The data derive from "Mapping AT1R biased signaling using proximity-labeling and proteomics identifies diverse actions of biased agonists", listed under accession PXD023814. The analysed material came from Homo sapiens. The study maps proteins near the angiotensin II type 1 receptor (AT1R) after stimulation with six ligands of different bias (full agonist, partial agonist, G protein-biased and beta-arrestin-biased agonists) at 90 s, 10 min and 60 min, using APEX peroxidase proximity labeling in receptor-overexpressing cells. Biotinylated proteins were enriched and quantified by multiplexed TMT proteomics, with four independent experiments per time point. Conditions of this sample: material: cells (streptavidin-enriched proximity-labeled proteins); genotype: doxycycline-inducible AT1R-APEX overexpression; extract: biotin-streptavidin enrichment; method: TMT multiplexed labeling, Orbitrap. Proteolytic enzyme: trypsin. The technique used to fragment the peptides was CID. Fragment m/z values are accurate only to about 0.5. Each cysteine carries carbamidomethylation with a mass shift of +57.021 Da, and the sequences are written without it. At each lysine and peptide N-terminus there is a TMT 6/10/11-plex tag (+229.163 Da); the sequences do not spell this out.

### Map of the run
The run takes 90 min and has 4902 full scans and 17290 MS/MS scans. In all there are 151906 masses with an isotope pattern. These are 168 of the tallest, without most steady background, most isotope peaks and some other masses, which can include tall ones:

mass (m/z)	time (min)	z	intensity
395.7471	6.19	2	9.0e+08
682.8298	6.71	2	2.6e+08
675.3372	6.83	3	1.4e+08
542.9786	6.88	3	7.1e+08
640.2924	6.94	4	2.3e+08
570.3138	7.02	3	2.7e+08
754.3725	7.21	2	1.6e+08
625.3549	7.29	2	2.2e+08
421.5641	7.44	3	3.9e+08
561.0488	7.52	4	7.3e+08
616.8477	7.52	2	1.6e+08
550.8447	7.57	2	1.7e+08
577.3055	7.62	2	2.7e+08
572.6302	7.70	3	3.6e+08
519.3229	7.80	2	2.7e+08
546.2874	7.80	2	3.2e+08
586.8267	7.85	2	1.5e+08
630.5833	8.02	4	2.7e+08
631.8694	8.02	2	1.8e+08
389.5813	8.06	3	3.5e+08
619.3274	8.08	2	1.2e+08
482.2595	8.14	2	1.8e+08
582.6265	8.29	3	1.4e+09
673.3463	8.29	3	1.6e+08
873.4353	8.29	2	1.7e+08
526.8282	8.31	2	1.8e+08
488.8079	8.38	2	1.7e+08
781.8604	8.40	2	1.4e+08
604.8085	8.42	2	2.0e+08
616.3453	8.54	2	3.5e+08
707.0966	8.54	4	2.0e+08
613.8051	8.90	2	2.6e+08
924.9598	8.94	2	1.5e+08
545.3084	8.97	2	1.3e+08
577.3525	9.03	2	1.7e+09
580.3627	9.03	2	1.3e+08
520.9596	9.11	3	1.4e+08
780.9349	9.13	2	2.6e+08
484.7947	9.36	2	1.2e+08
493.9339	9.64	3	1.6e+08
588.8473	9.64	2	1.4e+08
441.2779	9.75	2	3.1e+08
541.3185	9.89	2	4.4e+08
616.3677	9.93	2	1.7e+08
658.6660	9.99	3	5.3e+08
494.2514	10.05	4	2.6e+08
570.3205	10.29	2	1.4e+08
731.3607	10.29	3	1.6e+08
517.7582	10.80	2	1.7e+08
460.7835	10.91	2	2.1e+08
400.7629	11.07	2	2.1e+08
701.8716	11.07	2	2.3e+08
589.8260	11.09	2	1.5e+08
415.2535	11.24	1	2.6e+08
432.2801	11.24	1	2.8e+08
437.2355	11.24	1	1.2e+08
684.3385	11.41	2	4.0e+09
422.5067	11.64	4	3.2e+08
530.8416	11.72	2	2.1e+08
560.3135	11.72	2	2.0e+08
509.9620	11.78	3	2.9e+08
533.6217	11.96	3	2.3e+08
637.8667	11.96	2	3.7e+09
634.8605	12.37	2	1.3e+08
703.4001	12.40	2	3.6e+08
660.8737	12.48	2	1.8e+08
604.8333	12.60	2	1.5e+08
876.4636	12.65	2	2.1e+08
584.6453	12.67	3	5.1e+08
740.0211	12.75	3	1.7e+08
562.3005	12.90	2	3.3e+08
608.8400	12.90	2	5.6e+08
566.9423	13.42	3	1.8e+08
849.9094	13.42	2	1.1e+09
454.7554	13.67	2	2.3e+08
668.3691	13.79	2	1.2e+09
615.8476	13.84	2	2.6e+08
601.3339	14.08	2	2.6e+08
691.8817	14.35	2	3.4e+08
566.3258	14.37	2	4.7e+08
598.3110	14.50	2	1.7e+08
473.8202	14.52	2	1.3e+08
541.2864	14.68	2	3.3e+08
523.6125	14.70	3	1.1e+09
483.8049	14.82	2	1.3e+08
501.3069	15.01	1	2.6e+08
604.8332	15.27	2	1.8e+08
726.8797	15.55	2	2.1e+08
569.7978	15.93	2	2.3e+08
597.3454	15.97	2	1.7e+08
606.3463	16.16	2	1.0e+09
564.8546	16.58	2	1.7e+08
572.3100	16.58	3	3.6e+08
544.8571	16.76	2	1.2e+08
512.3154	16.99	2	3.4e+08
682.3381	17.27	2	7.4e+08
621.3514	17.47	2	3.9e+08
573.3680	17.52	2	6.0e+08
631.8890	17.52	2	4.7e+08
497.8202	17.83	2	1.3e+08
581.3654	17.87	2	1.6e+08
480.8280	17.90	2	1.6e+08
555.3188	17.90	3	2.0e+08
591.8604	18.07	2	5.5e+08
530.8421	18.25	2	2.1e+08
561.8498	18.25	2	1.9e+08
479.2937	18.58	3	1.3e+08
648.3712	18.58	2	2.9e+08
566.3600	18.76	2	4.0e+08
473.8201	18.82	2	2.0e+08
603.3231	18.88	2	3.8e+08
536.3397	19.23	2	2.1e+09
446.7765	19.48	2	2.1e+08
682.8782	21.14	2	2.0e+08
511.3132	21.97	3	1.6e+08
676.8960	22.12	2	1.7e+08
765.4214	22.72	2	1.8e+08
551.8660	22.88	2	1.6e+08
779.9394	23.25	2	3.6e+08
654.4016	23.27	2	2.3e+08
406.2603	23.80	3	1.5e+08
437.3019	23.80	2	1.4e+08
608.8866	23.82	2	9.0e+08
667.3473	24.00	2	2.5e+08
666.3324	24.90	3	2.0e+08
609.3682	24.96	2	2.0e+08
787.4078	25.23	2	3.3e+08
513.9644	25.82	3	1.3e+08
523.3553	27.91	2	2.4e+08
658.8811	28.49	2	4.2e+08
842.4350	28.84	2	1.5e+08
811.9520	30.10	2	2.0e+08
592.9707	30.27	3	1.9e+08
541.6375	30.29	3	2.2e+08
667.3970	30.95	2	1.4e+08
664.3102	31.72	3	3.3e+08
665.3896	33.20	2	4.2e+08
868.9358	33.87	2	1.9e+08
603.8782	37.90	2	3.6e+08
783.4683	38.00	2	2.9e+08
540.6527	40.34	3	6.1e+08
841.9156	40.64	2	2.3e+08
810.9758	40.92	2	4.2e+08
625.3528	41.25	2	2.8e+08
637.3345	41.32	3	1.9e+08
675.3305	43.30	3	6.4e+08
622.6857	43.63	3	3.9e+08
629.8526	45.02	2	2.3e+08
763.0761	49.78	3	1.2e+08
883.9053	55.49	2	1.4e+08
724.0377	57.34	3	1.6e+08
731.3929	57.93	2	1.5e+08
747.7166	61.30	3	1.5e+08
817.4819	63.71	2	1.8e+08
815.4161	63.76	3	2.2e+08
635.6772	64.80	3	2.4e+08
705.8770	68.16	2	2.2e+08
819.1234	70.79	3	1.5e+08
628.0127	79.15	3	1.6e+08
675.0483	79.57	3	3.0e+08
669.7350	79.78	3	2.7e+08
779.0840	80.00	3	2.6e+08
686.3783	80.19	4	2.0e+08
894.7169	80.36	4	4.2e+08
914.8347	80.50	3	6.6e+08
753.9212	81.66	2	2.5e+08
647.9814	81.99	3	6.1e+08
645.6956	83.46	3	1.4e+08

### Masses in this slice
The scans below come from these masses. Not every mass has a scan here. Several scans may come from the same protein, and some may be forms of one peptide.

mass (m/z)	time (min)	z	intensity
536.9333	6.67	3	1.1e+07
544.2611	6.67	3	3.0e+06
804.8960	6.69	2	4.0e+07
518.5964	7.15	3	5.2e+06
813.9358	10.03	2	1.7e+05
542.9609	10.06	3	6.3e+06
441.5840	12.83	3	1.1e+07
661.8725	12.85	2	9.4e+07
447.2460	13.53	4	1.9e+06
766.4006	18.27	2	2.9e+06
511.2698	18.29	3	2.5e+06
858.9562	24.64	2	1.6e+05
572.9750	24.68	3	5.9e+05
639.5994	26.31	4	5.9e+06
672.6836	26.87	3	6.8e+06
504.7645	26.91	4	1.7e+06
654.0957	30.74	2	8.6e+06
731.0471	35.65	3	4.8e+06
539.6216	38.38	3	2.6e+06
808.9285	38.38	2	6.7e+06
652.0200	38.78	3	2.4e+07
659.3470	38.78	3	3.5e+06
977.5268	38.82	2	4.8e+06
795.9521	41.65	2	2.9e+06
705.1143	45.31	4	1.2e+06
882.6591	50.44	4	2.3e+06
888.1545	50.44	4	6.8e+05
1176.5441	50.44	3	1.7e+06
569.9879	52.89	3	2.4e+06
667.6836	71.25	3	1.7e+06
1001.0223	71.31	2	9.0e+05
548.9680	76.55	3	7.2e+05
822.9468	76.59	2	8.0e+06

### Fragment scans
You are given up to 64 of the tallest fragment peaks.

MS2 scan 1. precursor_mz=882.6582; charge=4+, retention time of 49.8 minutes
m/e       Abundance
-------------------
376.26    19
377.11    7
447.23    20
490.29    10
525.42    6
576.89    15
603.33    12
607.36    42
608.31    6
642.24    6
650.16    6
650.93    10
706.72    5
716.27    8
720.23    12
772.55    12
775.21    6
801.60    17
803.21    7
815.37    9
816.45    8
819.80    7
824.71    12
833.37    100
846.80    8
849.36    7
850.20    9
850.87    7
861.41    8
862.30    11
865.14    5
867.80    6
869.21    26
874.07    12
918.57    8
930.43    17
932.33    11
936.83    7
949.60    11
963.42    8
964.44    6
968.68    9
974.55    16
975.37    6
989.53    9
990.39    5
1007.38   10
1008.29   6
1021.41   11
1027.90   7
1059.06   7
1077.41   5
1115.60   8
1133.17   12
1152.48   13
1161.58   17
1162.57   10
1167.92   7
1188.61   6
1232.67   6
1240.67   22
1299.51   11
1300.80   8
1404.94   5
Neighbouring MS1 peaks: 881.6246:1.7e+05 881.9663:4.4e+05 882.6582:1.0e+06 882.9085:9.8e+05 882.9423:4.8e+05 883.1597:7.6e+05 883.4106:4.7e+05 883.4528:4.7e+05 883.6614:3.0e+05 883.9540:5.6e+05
Best hit: EGTQASEGYFSQSQEEEFAQSEELCAK (0.99)
Peak assignments:
376.26,y1
377.11,y1 iso1
447.23,y2
576.89,b9(2+)
607.36,y3
608.31,y3 iso1
716.27,b5
720.23,y4
801.60,b13(2+)
803.21,b6
849.36,y5
932.33,b7
989.53,b8
990.39,b8 iso1
1007.38,y15(2+)
1059.06,b17(2+)
1152.48,b9
1167.92,b19(2+)
1188.61,y18(2+)
1299.51,b10

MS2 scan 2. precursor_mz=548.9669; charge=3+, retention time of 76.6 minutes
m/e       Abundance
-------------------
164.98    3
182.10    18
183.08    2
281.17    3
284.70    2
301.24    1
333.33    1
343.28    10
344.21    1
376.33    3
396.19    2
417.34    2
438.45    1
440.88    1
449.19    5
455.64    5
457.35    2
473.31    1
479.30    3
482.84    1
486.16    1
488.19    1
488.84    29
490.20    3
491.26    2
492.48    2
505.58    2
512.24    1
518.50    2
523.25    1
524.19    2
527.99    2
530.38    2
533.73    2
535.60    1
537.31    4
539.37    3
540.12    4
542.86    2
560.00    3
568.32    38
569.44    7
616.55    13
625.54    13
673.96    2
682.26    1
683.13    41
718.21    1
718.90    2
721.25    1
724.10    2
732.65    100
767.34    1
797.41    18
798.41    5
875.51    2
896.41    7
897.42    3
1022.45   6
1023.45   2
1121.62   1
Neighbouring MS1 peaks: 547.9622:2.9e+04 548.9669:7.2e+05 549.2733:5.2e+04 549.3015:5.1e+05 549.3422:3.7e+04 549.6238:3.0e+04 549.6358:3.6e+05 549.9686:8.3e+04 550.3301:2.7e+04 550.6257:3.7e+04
Best hit: LPQPPICTIDVY (0.90)
Peak assignments:
182.10,y1
281.17,y2
343.28,b1
396.19,y3
518.50,b7(2+)
560.00,b8-18(2+)
568.32,b3
569.44,b3 iso1
616.55,b9-18(2+)
625.54,b9(2+)
683.13,b10(2+)
732.65,b11(2+)
875.51,b6

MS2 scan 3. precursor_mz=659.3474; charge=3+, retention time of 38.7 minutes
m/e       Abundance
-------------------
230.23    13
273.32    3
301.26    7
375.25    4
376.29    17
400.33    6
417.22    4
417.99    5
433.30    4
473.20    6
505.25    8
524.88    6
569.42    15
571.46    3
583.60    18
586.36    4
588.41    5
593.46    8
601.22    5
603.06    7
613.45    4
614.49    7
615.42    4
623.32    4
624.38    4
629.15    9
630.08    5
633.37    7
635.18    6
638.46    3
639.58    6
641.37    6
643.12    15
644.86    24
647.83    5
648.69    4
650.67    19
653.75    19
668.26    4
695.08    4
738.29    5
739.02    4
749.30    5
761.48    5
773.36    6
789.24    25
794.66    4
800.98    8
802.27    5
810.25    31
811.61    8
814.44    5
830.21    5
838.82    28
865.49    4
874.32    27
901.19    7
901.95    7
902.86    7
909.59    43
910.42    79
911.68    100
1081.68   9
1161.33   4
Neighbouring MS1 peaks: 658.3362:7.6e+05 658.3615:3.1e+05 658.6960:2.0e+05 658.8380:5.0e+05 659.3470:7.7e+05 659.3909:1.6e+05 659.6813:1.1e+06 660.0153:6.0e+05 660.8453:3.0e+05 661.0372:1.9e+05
Best hit: AVTSANIQEFAGCK and a sodium ion in place of a proton (+21.982 Da), position not fixed by the fragments (0.90)
Peak assignments:
273.32,a1
301.26,b1
376.29,y1
400.33,b2
583.60,b9(2+)
588.41,b4
650.67,y9-18(2+)
653.75,precursor-18(3+)
695.08,y10(2+)
773.36,b6
789.24,y12(2+)
800.98,b13(2+)
811.61,y5
838.82,y13(2+)

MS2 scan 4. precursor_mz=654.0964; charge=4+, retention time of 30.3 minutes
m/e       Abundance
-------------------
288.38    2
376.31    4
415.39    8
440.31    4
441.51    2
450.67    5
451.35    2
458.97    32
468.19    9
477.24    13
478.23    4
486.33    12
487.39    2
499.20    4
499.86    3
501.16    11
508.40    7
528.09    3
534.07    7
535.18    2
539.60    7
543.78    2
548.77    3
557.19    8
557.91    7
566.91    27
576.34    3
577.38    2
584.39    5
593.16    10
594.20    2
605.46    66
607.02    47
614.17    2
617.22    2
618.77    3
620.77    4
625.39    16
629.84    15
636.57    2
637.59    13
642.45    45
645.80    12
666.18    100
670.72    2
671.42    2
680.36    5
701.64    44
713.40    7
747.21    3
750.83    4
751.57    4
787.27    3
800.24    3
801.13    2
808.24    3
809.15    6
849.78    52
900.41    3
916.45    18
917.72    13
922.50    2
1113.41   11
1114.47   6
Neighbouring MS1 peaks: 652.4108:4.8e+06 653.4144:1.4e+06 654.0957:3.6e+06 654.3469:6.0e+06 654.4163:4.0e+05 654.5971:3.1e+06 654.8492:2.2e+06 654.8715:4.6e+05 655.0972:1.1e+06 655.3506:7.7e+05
Best hit: EEETS[Phospho]IDVAGKPNEVTK (0.75); EEET[Phospho]SIDVAGKPNEVTK (0.20)
The peaks do not settle the modification site.
Peak assignments (top candidate):
376.31,y1
458.97,y6(2+)
468.19,y9(3+)
477.24,y2
478.23,y2 iso1
501.16,y10(3+)
557.91,b8-98(2+)
576.34,y3
593.16,b9-98(2+)
607.02,b8(2+)
617.22,b3
629.84,precursor-98(4+)
637.59,y7(2+)
642.45,b9(2+)
666.18,y8(2+)
670.72,b10(2+)
701.64,y9(2+)
750.83,y10(2+)
787.27,b5-98
849.78,b11(2+)
900.41,b6-98
916.45,y6
1113.41,b7

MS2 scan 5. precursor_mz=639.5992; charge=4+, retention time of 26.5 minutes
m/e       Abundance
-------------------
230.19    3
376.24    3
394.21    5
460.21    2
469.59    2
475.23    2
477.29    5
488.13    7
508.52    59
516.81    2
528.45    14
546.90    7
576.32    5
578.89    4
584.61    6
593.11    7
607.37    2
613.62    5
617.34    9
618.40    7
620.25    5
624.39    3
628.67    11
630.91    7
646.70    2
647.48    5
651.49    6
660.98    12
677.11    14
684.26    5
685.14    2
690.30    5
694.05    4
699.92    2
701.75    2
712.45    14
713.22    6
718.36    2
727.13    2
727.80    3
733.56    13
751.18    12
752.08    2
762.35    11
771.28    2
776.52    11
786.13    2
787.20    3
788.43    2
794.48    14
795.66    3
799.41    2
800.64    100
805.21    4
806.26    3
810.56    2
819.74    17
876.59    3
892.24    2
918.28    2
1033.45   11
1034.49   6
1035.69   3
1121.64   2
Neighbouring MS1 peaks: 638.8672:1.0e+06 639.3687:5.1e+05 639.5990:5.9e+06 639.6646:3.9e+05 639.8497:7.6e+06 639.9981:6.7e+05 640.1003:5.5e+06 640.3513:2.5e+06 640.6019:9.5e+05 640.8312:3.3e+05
Best hit: EEETSIDVAGKPNEVTK and a sodium ion in place of a proton (+21.982 Da), position not fixed by the fragments (0.90)
Peak assignments:
376.24,y1
477.29,y2
488.13,b2
508.52,y10(3+)
576.32,y3
617.34,b3
630.91,b10(2+)
677.11,y8(2+)
712.45,y9(2+)
718.36,b4
762.35,y10(2+)
800.64,b11-18(2+)
805.21,b5
806.26,b5 iso1
819.74,y11(2+)
1033.45,b7

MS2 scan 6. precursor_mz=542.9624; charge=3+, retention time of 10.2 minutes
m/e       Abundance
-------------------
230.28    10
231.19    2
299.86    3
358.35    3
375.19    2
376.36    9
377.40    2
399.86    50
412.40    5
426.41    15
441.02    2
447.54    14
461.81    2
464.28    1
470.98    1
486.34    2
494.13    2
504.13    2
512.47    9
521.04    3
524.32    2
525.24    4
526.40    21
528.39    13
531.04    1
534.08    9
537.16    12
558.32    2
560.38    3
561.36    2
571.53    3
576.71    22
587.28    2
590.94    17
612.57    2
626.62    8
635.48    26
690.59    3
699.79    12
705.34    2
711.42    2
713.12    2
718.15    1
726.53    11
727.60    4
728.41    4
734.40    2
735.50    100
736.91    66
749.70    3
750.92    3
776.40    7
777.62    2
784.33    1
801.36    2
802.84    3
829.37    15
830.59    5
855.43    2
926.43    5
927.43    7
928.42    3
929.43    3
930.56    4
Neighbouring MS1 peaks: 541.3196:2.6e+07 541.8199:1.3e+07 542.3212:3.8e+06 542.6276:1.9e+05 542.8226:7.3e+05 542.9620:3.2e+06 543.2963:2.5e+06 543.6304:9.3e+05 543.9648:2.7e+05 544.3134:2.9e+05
Best hit: QQTLEAEEAK with a sodium ion in place of a proton (+21.982 Da); the site is not settled (0.90)
Peak assignments:
376.36,y1
377.40,y1 iso1
426.41,b5(2+)
447.54,y2
486.34,b2
521.04,y7(2+)
526.40,b7(2+)
537.16,precursor-18(3+)
571.53,y8(2+)
590.94,b8(2+)
626.62,b9(2+) or y9-18(2+)
635.48,y9(2+)
776.40,y5
927.43,y6
928.42,y6 iso1

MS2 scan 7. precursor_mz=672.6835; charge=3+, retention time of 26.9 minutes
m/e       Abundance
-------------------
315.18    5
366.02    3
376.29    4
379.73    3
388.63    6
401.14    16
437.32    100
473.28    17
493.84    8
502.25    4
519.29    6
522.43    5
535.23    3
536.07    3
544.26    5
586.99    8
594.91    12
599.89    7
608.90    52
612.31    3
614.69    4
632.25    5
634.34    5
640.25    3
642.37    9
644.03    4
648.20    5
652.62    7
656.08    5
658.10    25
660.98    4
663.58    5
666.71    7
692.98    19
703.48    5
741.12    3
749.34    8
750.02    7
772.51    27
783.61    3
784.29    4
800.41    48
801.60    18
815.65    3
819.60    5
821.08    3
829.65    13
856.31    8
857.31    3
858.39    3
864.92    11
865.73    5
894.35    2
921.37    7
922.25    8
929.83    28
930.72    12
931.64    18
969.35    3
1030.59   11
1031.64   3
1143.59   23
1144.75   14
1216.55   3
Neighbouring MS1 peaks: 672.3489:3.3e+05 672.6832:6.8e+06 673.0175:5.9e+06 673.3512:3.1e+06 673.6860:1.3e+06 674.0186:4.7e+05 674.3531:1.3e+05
Best hit: AGDREDITEPAICALR (0.99)
Peak assignments:
315.18,b4(2+)
379.73,b5(2+)
437.32,b6(2+)
473.28,b3
493.84,b7(2+)
502.25,y4-17
519.29,y4
544.26,b8(2+)
608.90,b9(2+)
612.31,b4-17
692.98,b11(2+)
703.48,y6
749.34,b12(2+)
772.51,y13(2+)
800.41,y7
801.60,y7 iso1
829.65,b13(2+)
858.39,y15(2+)
864.92,b14(2+)
1030.59,y9
1031.64,y9 iso1
1143.59,y10
1144.75,y10 iso1
1216.55,b9

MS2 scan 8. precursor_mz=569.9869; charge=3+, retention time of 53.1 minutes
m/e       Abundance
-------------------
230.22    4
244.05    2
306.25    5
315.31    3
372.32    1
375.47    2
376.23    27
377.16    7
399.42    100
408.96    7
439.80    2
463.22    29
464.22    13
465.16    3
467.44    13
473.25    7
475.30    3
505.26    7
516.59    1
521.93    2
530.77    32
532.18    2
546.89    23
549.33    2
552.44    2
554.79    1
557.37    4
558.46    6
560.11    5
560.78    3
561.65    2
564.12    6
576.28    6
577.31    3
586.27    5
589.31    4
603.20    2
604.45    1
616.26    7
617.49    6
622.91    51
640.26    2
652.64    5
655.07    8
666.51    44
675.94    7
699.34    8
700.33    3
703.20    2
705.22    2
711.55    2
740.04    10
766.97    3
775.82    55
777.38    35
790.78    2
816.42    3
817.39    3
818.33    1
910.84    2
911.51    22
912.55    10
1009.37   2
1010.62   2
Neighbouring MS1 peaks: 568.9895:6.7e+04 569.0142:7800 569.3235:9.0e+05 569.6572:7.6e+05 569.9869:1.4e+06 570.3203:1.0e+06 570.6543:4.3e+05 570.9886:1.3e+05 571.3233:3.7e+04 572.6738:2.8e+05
Best hit: GIWIPDGENVK with a sodium ion in place of a proton (+21.982 Da) (unlocalised) (0.90)
Peak assignments:
376.23,y1
377.16,y1 iso1
399.42,y5(2+)
475.30,y2
505.26,y7(2+)
586.27,b3
589.31,y3
655.07,y9(2+)
666.51,b10(2+)
699.34,b4
700.33,b4 iso1
711.55,y10(2+)
911.51,b6
1009.37,y7

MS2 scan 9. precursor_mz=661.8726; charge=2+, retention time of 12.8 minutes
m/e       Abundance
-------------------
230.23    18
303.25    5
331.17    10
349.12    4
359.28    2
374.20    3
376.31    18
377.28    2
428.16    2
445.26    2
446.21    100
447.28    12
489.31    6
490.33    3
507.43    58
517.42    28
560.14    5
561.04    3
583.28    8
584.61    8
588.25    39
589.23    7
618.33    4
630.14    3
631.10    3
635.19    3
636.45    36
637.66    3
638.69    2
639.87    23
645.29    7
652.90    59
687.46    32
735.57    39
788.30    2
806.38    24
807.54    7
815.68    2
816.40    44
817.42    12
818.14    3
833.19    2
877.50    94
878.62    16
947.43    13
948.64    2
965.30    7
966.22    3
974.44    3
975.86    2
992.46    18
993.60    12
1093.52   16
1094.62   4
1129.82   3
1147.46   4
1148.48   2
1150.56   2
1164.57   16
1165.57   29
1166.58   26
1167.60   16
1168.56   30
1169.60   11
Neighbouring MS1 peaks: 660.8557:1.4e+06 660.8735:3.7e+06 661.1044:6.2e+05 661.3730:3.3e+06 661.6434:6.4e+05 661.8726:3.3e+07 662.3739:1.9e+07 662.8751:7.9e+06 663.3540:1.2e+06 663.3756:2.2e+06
Best hit: TDAAVEMK (0.99)
Peak assignments:
303.25,a1
331.17,b1
359.28,y1-17
376.31,y1
377.28,y1 iso1
428.16,b2-18
446.21,b2
447.28,b2 iso1
507.43,y2
517.42,b3
588.25,b4
589.23,b4 iso1
618.33,y3-18
636.45,y3
652.90,precursor-18(2+)
687.46,b5
735.57,y4
806.38,y5
807.54,y5 iso1
816.40,b6
817.42,b6 iso1
877.50,y6
878.62,y6 iso1
947.43,b7
974.44,y7-18
992.46,y7
993.60,y7 iso1

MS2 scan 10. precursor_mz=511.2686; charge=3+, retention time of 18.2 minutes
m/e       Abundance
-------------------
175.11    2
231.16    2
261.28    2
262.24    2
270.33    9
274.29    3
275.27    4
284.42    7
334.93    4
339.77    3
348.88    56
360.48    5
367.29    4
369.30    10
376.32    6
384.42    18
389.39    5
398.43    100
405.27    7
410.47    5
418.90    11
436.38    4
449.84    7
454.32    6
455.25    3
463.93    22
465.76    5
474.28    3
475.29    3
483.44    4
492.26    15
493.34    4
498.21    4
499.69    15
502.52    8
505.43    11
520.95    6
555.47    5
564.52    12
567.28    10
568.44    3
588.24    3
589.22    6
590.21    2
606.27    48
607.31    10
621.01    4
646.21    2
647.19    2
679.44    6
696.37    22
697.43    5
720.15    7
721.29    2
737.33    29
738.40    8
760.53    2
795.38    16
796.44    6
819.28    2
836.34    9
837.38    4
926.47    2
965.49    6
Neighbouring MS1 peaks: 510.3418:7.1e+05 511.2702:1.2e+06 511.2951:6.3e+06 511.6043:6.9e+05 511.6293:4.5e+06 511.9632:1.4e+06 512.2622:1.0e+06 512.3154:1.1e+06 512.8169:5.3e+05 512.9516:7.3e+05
Best hit: HSLEVMNSMVR (0.99)
Peak assignments:
175.11,y1
274.29,y2
348.88,b4(2+)
367.29,b1
369.30,y6(2+)
398.43,b5(2+)
405.27,y3
418.90,y7(2+)
454.32,b2
455.25,b2 iso1
463.93,b6(2+)
483.44,y8(2+)
492.26,y4
493.34,y4 iso1
505.43,precursor-18(3+)
520.95,b7(2+)
564.52,b8(2+)
567.28,b3
568.44,b3 iso1
588.24,y5-18
589.22,y5-17
590.21,y5-17 iso1
606.27,y5
607.31,y5 iso1
679.44,b10(2+)
696.37,b4
697.43,b4 iso1
737.33,y6
738.40,y6 iso1
795.38,b5
796.44,b5 iso1
836.34,y7
837.38,y7 iso1
926.47,b6
965.49,y8

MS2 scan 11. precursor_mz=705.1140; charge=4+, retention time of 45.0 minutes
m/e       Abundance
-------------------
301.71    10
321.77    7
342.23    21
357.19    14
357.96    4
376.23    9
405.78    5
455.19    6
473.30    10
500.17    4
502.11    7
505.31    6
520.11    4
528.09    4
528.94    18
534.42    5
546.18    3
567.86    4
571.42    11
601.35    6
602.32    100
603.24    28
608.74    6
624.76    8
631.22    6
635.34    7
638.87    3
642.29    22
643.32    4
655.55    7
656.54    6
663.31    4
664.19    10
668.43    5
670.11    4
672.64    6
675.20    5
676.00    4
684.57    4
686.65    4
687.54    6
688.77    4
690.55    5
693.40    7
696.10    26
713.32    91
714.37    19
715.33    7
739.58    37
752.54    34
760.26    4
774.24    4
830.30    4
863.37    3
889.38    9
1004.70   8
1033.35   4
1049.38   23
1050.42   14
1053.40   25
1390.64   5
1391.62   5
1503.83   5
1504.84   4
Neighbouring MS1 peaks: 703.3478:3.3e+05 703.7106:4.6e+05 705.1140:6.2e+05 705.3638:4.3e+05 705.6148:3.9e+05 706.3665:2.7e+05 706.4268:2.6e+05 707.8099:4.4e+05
Best hit: GAAAAAAPPPPIEEECPEDLPEK (0.99)
Peak assignments:
301.71,y3(2+)
357.19,b7(2+)
376.23,y1
500.17,b4
505.31,y2
528.94,y7(2+)
571.42,b5
602.32,y3
603.24,y3 iso1
608.74,y8(2+)
642.29,b6
643.32,b6 iso1
663.31,b13-18(2+)
713.32,b7
714.37,b7 iso1
830.30,y5
889.38,b9-18
1053.40,y16(2+)

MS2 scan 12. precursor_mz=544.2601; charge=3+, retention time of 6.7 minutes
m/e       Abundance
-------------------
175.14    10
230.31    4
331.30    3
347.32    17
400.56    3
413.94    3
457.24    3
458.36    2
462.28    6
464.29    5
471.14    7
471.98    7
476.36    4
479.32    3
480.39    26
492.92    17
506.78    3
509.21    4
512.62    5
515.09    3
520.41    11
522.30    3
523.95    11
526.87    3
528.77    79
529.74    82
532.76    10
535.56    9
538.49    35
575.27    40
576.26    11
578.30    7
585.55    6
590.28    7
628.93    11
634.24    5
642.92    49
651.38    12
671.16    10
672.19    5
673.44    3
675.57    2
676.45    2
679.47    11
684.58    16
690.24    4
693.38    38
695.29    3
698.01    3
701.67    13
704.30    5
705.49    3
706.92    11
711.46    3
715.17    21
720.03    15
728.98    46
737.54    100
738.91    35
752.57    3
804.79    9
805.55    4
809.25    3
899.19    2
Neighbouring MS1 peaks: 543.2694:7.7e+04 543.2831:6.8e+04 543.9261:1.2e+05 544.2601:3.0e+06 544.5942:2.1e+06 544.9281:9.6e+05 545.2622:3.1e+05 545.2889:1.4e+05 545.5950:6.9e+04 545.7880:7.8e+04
Best hit: TMQNTNDVETAR + a sodium ion in place of a proton (+21.982 Da) (site open) (0.40)
Peak assignments:
175.14,y1
331.30,b1
347.32,y3
413.94,y7(2+)
462.28,b2
464.29,y8(2+)
476.36,y4
528.77,b7(2+)
538.49,precursor-18(3+)
575.27,y5
576.26,y5 iso1
578.30,b8(2+)
590.28,b3
642.92,b9(2+)
684.58,b10-18(2+)
693.38,b10(2+)
704.30,b4
720.03,b11-18(2+)
728.98,b11(2+)

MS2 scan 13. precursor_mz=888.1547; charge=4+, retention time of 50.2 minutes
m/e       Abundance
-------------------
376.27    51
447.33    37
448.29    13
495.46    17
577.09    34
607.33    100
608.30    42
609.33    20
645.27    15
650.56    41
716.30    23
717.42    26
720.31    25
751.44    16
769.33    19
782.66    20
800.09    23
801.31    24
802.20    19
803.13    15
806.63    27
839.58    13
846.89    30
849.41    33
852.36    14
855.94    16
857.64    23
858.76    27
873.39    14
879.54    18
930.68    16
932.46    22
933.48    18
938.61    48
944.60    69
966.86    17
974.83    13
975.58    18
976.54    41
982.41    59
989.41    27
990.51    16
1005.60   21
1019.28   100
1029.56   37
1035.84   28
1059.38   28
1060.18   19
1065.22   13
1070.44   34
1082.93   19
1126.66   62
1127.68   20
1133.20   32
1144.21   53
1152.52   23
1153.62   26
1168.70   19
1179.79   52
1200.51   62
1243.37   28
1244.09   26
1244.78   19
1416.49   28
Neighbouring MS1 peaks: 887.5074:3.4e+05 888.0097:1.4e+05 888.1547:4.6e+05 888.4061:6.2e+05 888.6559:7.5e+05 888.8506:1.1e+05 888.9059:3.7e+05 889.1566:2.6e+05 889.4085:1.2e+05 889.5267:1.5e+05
Best hit: unidentified

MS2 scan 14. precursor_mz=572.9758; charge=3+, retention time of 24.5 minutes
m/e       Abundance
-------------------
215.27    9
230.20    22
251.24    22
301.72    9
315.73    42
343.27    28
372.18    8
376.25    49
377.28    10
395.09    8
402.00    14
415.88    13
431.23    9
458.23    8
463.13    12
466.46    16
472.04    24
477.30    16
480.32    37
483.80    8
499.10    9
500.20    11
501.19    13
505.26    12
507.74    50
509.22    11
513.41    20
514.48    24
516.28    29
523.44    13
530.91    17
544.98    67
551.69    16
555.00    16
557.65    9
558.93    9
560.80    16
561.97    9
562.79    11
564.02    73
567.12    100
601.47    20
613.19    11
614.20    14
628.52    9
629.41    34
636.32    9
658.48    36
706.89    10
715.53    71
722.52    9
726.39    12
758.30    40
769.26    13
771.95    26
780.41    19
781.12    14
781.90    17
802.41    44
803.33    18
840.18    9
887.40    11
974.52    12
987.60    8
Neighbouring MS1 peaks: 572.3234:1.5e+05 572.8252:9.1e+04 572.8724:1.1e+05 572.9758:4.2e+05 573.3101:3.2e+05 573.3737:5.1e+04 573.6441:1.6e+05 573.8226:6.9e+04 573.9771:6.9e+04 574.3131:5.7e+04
Best hit: RDELSEEINNLR (0.99)
Peak assignments:
251.24,b2(2+)
315.73,b3(2+)
372.18,b4(2+)
415.88,b5(2+)
480.32,b6(2+)
501.19,b2
516.28,y4
544.98,b7(2+)
567.12,precursor-18(3+)
601.47,b8(2+)
629.41,y5
658.48,b9(2+)
715.53,b10(2+)
726.39,b4-17
758.30,y6
771.95,b11(2+)
887.40,y7
974.52,y8

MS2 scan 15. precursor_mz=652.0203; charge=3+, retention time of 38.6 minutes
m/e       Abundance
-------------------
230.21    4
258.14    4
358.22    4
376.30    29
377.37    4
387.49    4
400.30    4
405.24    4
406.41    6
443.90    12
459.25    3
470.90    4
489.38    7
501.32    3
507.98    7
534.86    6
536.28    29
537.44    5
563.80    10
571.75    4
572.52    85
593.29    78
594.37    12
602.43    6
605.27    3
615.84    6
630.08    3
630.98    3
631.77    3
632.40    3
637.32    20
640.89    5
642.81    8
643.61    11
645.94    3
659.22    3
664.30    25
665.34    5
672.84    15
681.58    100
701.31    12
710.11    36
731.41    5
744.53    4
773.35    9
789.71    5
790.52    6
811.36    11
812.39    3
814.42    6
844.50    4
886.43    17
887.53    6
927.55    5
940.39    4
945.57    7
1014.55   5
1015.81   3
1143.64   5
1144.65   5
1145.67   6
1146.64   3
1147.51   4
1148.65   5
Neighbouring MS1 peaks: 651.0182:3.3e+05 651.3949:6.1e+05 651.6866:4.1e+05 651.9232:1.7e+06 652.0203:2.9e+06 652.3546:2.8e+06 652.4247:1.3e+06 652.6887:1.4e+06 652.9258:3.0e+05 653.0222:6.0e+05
Relative to scan 3, the neutral mass is about 21.98 Da lighter. The peaks in common include that scan's b2, b6, y1 and y5. Moved by the same mass, divided by the ion's charge: that scan's b9(2+) to 572.52.
Best hit: AVTSANIQEFAGCK (0.99)
Peak assignments:
358.22,y1-18
376.30,y1
377.37,y1 iso1
400.30,b2
443.90,b7(2+)
501.32,b3
534.86,y7(2+)
536.28,y2
537.44,y2 iso1
563.80,b9-18(2+) or b9-17(2+)
572.52,b9(2+)
593.29,y3
594.37,y3 iso1
637.32,b10-18(2+) or b10-17(2+)
664.30,y4
665.34,y4 iso1
672.84,b11-18(2+) or b11-17(2+)
681.58,b11(2+)
701.31,b12-18(2+) or b12-17(2+)
710.11,b12(2+)
773.35,b6
811.36,y5
812.39,y5 iso1
886.43,b7
887.53,b7 iso1
940.39,y6
1014.55,b8
1143.64,b9

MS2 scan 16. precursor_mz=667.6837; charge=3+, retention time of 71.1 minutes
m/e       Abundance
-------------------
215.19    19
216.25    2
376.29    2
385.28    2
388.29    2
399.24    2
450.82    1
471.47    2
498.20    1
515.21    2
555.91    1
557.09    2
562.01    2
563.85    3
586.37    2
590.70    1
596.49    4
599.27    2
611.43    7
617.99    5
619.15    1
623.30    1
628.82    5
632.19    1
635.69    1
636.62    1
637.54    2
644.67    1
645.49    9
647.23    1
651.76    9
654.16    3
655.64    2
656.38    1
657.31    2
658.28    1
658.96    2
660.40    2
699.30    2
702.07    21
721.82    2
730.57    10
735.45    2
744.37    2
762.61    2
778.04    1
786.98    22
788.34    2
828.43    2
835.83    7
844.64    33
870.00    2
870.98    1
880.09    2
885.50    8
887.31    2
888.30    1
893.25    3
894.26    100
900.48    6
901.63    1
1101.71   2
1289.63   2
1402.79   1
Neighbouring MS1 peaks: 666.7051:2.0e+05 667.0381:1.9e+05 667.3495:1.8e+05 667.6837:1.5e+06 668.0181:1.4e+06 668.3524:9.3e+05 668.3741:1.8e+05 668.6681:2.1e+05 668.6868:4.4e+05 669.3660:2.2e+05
Best hit: GTPTAENPEYLGLDVPV (0.90)
Peak assignments:
215.19,y2
563.85,b9(2+)
586.37,b4
599.27,y6
645.49,b10(2+)
657.31,b5
702.07,b11(2+)
730.57,b12(2+)
786.98,b13(2+)
844.64,b14(2+)
894.26,b15(2+)
900.48,b7
901.63,b7 iso1
1289.63,b10

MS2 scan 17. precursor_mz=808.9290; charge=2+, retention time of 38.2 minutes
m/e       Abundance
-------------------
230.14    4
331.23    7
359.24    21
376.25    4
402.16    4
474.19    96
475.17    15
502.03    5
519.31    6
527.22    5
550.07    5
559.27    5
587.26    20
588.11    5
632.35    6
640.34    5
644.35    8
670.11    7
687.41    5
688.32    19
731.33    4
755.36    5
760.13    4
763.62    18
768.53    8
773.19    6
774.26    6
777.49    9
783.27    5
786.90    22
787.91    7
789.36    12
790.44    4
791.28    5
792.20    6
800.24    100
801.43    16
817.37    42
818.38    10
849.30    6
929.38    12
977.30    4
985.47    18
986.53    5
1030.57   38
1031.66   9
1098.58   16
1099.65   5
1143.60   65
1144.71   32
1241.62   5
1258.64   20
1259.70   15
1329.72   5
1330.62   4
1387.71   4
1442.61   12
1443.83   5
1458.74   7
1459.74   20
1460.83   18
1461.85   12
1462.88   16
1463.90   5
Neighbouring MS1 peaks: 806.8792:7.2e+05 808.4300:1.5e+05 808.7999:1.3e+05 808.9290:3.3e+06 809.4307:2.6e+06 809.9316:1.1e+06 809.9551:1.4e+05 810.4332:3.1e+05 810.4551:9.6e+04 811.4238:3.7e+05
Relative to scan 7, this peptide measures about 399.19 Da lighter. Recurring here: that scan's y4, y9 and y10. Shifted by that mass: that scan's b9 to 817.37 (b5 here).
Best hit: EDITEPAICALR (0.99)
Peak assignments:
331.23,a1
359.24,y3 or b1
474.19,b2
475.17,b2 iso1
519.31,y4
559.27,a3
587.26,b3
588.11,b3 iso1
632.35,y5
688.32,b4
789.36,a5
800.24,precursor-18(2+)
817.37,b5
818.38,b5 iso1
929.38,y8
985.47,b7
986.53,b7 iso1
1030.57,y9
1031.66,y9 iso1
1098.58,b8
1099.65,b8 iso1
1143.60,y10
1144.71,y10 iso1
1241.62,y11-17
1258.64,y11
1259.70,y11 iso1
1329.72,b10
1330.62,b10 iso1
1442.61,b11

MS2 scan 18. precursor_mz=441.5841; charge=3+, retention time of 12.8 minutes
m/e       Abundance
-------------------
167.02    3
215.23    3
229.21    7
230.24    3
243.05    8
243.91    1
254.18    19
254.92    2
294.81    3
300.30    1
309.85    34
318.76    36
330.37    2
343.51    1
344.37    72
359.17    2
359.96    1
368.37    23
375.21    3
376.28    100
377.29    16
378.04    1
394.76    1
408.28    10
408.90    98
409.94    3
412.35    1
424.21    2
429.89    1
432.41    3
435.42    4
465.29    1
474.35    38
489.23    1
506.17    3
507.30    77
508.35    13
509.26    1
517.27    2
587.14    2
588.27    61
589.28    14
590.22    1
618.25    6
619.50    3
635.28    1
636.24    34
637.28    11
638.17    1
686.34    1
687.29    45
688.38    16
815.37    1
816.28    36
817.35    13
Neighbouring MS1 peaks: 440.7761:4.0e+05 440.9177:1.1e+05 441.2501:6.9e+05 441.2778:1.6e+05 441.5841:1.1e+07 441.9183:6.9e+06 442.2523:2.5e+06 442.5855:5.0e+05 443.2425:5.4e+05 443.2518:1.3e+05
The same neutral mass as scan 9, at another charge and at about the same time. Shared peaks include scan 9's b4, b5, b6, y1, y2 and y3.
Best hit: TDAAVEMK (0.99)
Peak assignments:
254.18,y2(2+)
294.81,b4(2+)
318.76,y3(2+)
344.37,b5(2+)
368.37,y4(2+)
376.28,y1
377.29,y1 iso1
408.90,b6(2+)
474.35,b7(2+)
507.30,y2
508.35,y2 iso1
588.27,b4
589.28,b4 iso1
618.25,y3-18
636.24,y3
637.28,y3 iso1
687.29,b5
688.38,b5 iso1
816.28,b6
817.35,b6 iso1

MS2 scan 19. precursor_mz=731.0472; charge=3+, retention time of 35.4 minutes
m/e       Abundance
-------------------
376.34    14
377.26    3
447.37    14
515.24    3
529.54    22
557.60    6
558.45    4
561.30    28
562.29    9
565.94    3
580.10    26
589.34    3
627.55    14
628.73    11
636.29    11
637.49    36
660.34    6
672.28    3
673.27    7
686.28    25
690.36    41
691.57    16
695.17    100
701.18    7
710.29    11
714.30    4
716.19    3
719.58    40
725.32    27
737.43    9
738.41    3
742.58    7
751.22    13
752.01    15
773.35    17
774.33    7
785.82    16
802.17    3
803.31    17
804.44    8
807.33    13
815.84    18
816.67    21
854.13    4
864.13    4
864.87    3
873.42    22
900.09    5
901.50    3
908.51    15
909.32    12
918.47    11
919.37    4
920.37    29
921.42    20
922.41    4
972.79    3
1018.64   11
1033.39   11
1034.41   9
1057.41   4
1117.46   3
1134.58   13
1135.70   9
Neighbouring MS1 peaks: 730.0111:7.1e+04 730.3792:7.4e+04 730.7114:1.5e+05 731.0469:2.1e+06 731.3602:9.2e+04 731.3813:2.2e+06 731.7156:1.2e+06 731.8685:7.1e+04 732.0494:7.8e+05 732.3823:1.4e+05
Best hit: EETALFHTDDIENAK (0.99)
Peak assignments:
376.34,y1
377.26,y1 iso1
447.37,y2
529.54,b7(2+)
561.30,y3
562.29,y3 iso1
580.10,b8(2+)
589.34,b3
636.29,y9(2+)
637.49,b9(2+)
660.34,b4
672.28,y4-18
673.27,y4-17
690.36,y4
695.17,b10(2+)
710.29,y10(2+)
725.32,precursor-18(3+)
751.22,b11(2+)
773.35,b5
774.33,b5 iso1
802.17,y12(2+)
803.31,y5
804.44,y5 iso1
815.84,b12(2+)
901.50,y6-17
918.47,y6
919.37,y6 iso1
920.37,b6
921.42,b6 iso1
1033.39,y7
1034.41,y7 iso1
1057.41,b7
1134.58,y8
1135.70,y8 iso1

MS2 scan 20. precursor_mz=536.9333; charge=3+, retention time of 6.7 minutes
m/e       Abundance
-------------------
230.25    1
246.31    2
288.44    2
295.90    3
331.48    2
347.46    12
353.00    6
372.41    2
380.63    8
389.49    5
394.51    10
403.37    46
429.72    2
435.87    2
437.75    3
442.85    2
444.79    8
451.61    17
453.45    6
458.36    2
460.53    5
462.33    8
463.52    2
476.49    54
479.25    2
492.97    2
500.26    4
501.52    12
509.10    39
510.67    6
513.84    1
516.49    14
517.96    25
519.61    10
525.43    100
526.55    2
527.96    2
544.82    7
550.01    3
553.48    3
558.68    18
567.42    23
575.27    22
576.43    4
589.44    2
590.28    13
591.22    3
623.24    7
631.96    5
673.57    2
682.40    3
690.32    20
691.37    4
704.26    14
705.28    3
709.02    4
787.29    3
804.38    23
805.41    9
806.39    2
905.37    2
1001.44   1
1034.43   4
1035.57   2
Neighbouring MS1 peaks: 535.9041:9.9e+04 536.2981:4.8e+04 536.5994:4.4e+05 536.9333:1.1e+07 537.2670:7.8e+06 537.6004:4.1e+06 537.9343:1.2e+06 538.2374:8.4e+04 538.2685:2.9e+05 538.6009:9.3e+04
Best hit: TMQNTNDVETAR (0.99)
Peak assignments:
453.45,y8(2+)
462.33,b2
463.52,b2 iso1
476.49,y4
509.10,b7-18(2+)
517.96,b7(2+)
567.42,b8(2+)
575.27,y5
576.43,y5 iso1
590.28,b3
591.22,b3 iso1
631.96,b9(2+)
682.40,b10(2+)
690.32,y6
691.37,y6 iso1
704.26,b4
705.28,b4 iso1
804.38,y7
905.37,y8
1034.43,b7
1035.57,b7 iso1

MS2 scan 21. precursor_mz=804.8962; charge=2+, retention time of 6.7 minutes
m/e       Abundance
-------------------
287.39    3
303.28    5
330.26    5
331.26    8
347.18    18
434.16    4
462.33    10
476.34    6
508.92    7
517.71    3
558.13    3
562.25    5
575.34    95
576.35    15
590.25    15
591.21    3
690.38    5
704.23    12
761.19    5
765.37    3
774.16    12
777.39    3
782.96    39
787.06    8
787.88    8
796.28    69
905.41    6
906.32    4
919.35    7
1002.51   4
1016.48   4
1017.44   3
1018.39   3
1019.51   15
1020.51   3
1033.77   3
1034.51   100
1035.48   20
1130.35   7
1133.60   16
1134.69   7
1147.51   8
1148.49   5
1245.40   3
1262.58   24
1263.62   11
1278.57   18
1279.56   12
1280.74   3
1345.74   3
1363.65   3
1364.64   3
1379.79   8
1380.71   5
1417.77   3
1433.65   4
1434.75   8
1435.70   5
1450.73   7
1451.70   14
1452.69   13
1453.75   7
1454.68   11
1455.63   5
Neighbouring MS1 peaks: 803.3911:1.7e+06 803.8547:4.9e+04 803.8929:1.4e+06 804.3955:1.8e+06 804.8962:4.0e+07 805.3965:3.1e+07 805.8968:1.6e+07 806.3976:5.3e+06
The same neutral mass as scan 20, at another charge and at about the same time. The peaks in common include scan 20's b2, b3, b4, b7, y4, y5, y6 and y8.
Best hit: TMQNTNDVETAR (0.99)
Peak assignments:
303.28,a1
330.26,y3-17
331.26,b1
347.18,y3
462.33,b2
476.34,y4
562.25,a3
575.34,y5
576.35,y5 iso1
590.25,b3
591.21,b3 iso1
690.38,y6
704.23,b4
777.39,a5
796.28,precursor-18(2+)
905.41,y8
906.32,y8 iso1
919.35,b6
1002.51,y9-17
1016.48,b7-18
1019.51,y9
1020.51,y9 iso1
1034.51,b7
1035.48,b7 iso1
1133.60,b8
1134.69,b8 iso1
1147.51,y10
1148.49,y10 iso1
1262.58,b9
1263.62,b9 iso1
1278.57,y11
1279.56,y11 iso1
1345.74,b10-18
1363.65,b10
1364.64,b10 iso1
1417.77,b11-17
1434.75,b11
1435.70,b11 iso1

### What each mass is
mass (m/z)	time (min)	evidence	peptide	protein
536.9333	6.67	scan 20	TMQNTNDVETAR	CTNNB1
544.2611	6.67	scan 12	TMQNTNDVETAR plus a sodium ion in place of a proton (+21.982 Da), site not determined (only a guess)	CTNNB1, if the peptide is right
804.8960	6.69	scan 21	TMQNTNDVETAR	CTNNB1
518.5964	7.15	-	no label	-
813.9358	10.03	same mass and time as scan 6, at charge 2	QQTLEAEEAK + a sodium ion in place of a proton (+21.982 Da) (site open)	DBN1
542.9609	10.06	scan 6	QQTLEAEEAK plus a sodium ion in place of a proton (+21.982 Da), site not determined	DBN1
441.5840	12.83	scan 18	TDAAVEMK	DBN1
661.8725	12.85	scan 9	TDAAVEMK	DBN1
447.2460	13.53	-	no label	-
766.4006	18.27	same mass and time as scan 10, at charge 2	HSLEVMNSMVR	PTPN14
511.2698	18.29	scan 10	HSLEVMNSMVR	PTPN14
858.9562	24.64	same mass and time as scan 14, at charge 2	RDELSEEINNLR	PEG10
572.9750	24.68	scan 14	RDELSEEINNLR	PEG10
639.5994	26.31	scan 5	EEETSIDVAGKPNEVTK with a sodium ion in place of a proton (+21.982 Da) (unlocalised)	SLC16A1
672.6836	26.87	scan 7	AGDREDITEPAICALR	CTNNB1
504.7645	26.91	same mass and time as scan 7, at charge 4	AGDREDITEPAICALR	CTNNB1
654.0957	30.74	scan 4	EEETS[Phospho]IDVAGKPNEVTK (site uncertain)	SLC16A1
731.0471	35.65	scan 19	EETALFHTDDIENAK	PTPN14
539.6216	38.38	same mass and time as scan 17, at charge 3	EDITEPAICALR	CTNNB1
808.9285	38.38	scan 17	EDITEPAICALR	CTNNB1
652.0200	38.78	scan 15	AVTSANIQEFAGCK	ERBB2
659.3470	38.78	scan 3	AVTSANIQEFAGCK with a sodium ion in place of a proton (+21.982 Da); the site is not settled	ERBB2
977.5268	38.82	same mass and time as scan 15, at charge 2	AVTSANIQEFAGCK	ERBB2
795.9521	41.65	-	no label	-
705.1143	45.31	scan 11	GAAAAAAPPPPIEEECPEDLPEK	PEG10
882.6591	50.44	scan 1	EGTQASEGYFSQSQEEEFAQSEELCAK	DBN1
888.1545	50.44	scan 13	no label	-
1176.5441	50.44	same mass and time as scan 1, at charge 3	EGTQASEGYFSQSQEEEFAQSEELCAK	DBN1
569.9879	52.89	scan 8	GIWIPDGENVK plus a sodium ion in place of a proton (+21.982 Da), site not determined	ERBB2
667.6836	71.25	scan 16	GTPTAENPEYLGLDVPV	ERBB2
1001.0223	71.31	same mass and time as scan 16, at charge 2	GTPTAENPEYLGLDVPV	ERBB2
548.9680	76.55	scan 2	LPQPPICTIDVY	ERBB2 (or a close relative)
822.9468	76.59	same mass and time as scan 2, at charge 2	LPQPPICTIDVY	ERBB2 (or a close relative)

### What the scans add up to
- Scans 1, 6, 9 and 18: 3 peptides of Drebrin (DBN1, Q16643). These scans cover residues 166-173, 239-248 and 589-615 of its 649 residues.
- Scans 2, 3, 8, 15 and 16: 4 peptides of Receptor tyrosine-protein kinase erbB-2 (ERBB2, P04626). These scans cover residues 355-368, 737-747, 941-952 and 1239-1255 of its 1255 residues. 1 of the peptides could also come from a close relative.
- Scans 7, 17, 20 and 21: 3 peptides of Catenin beta-1 (CTNNB1, P35222). These scans cover residues 201-212 and 454-469 of its 781 residues. Scan 12 may belong here too.
- Scans 10 and 19: 2 peptides of Tyrosine-protein phosphatase non-receptor type 14 (PTPN14, Q15678). These scans cover residues 275-289 and 641-651 of its 1187 residues.
- Scans 11 and 14: 2 peptides of Retrotransposon-derived protein PEG10 (PEG10, Q86TG7). These scans cover residues 6-17 and 63-85 of its 708 residues.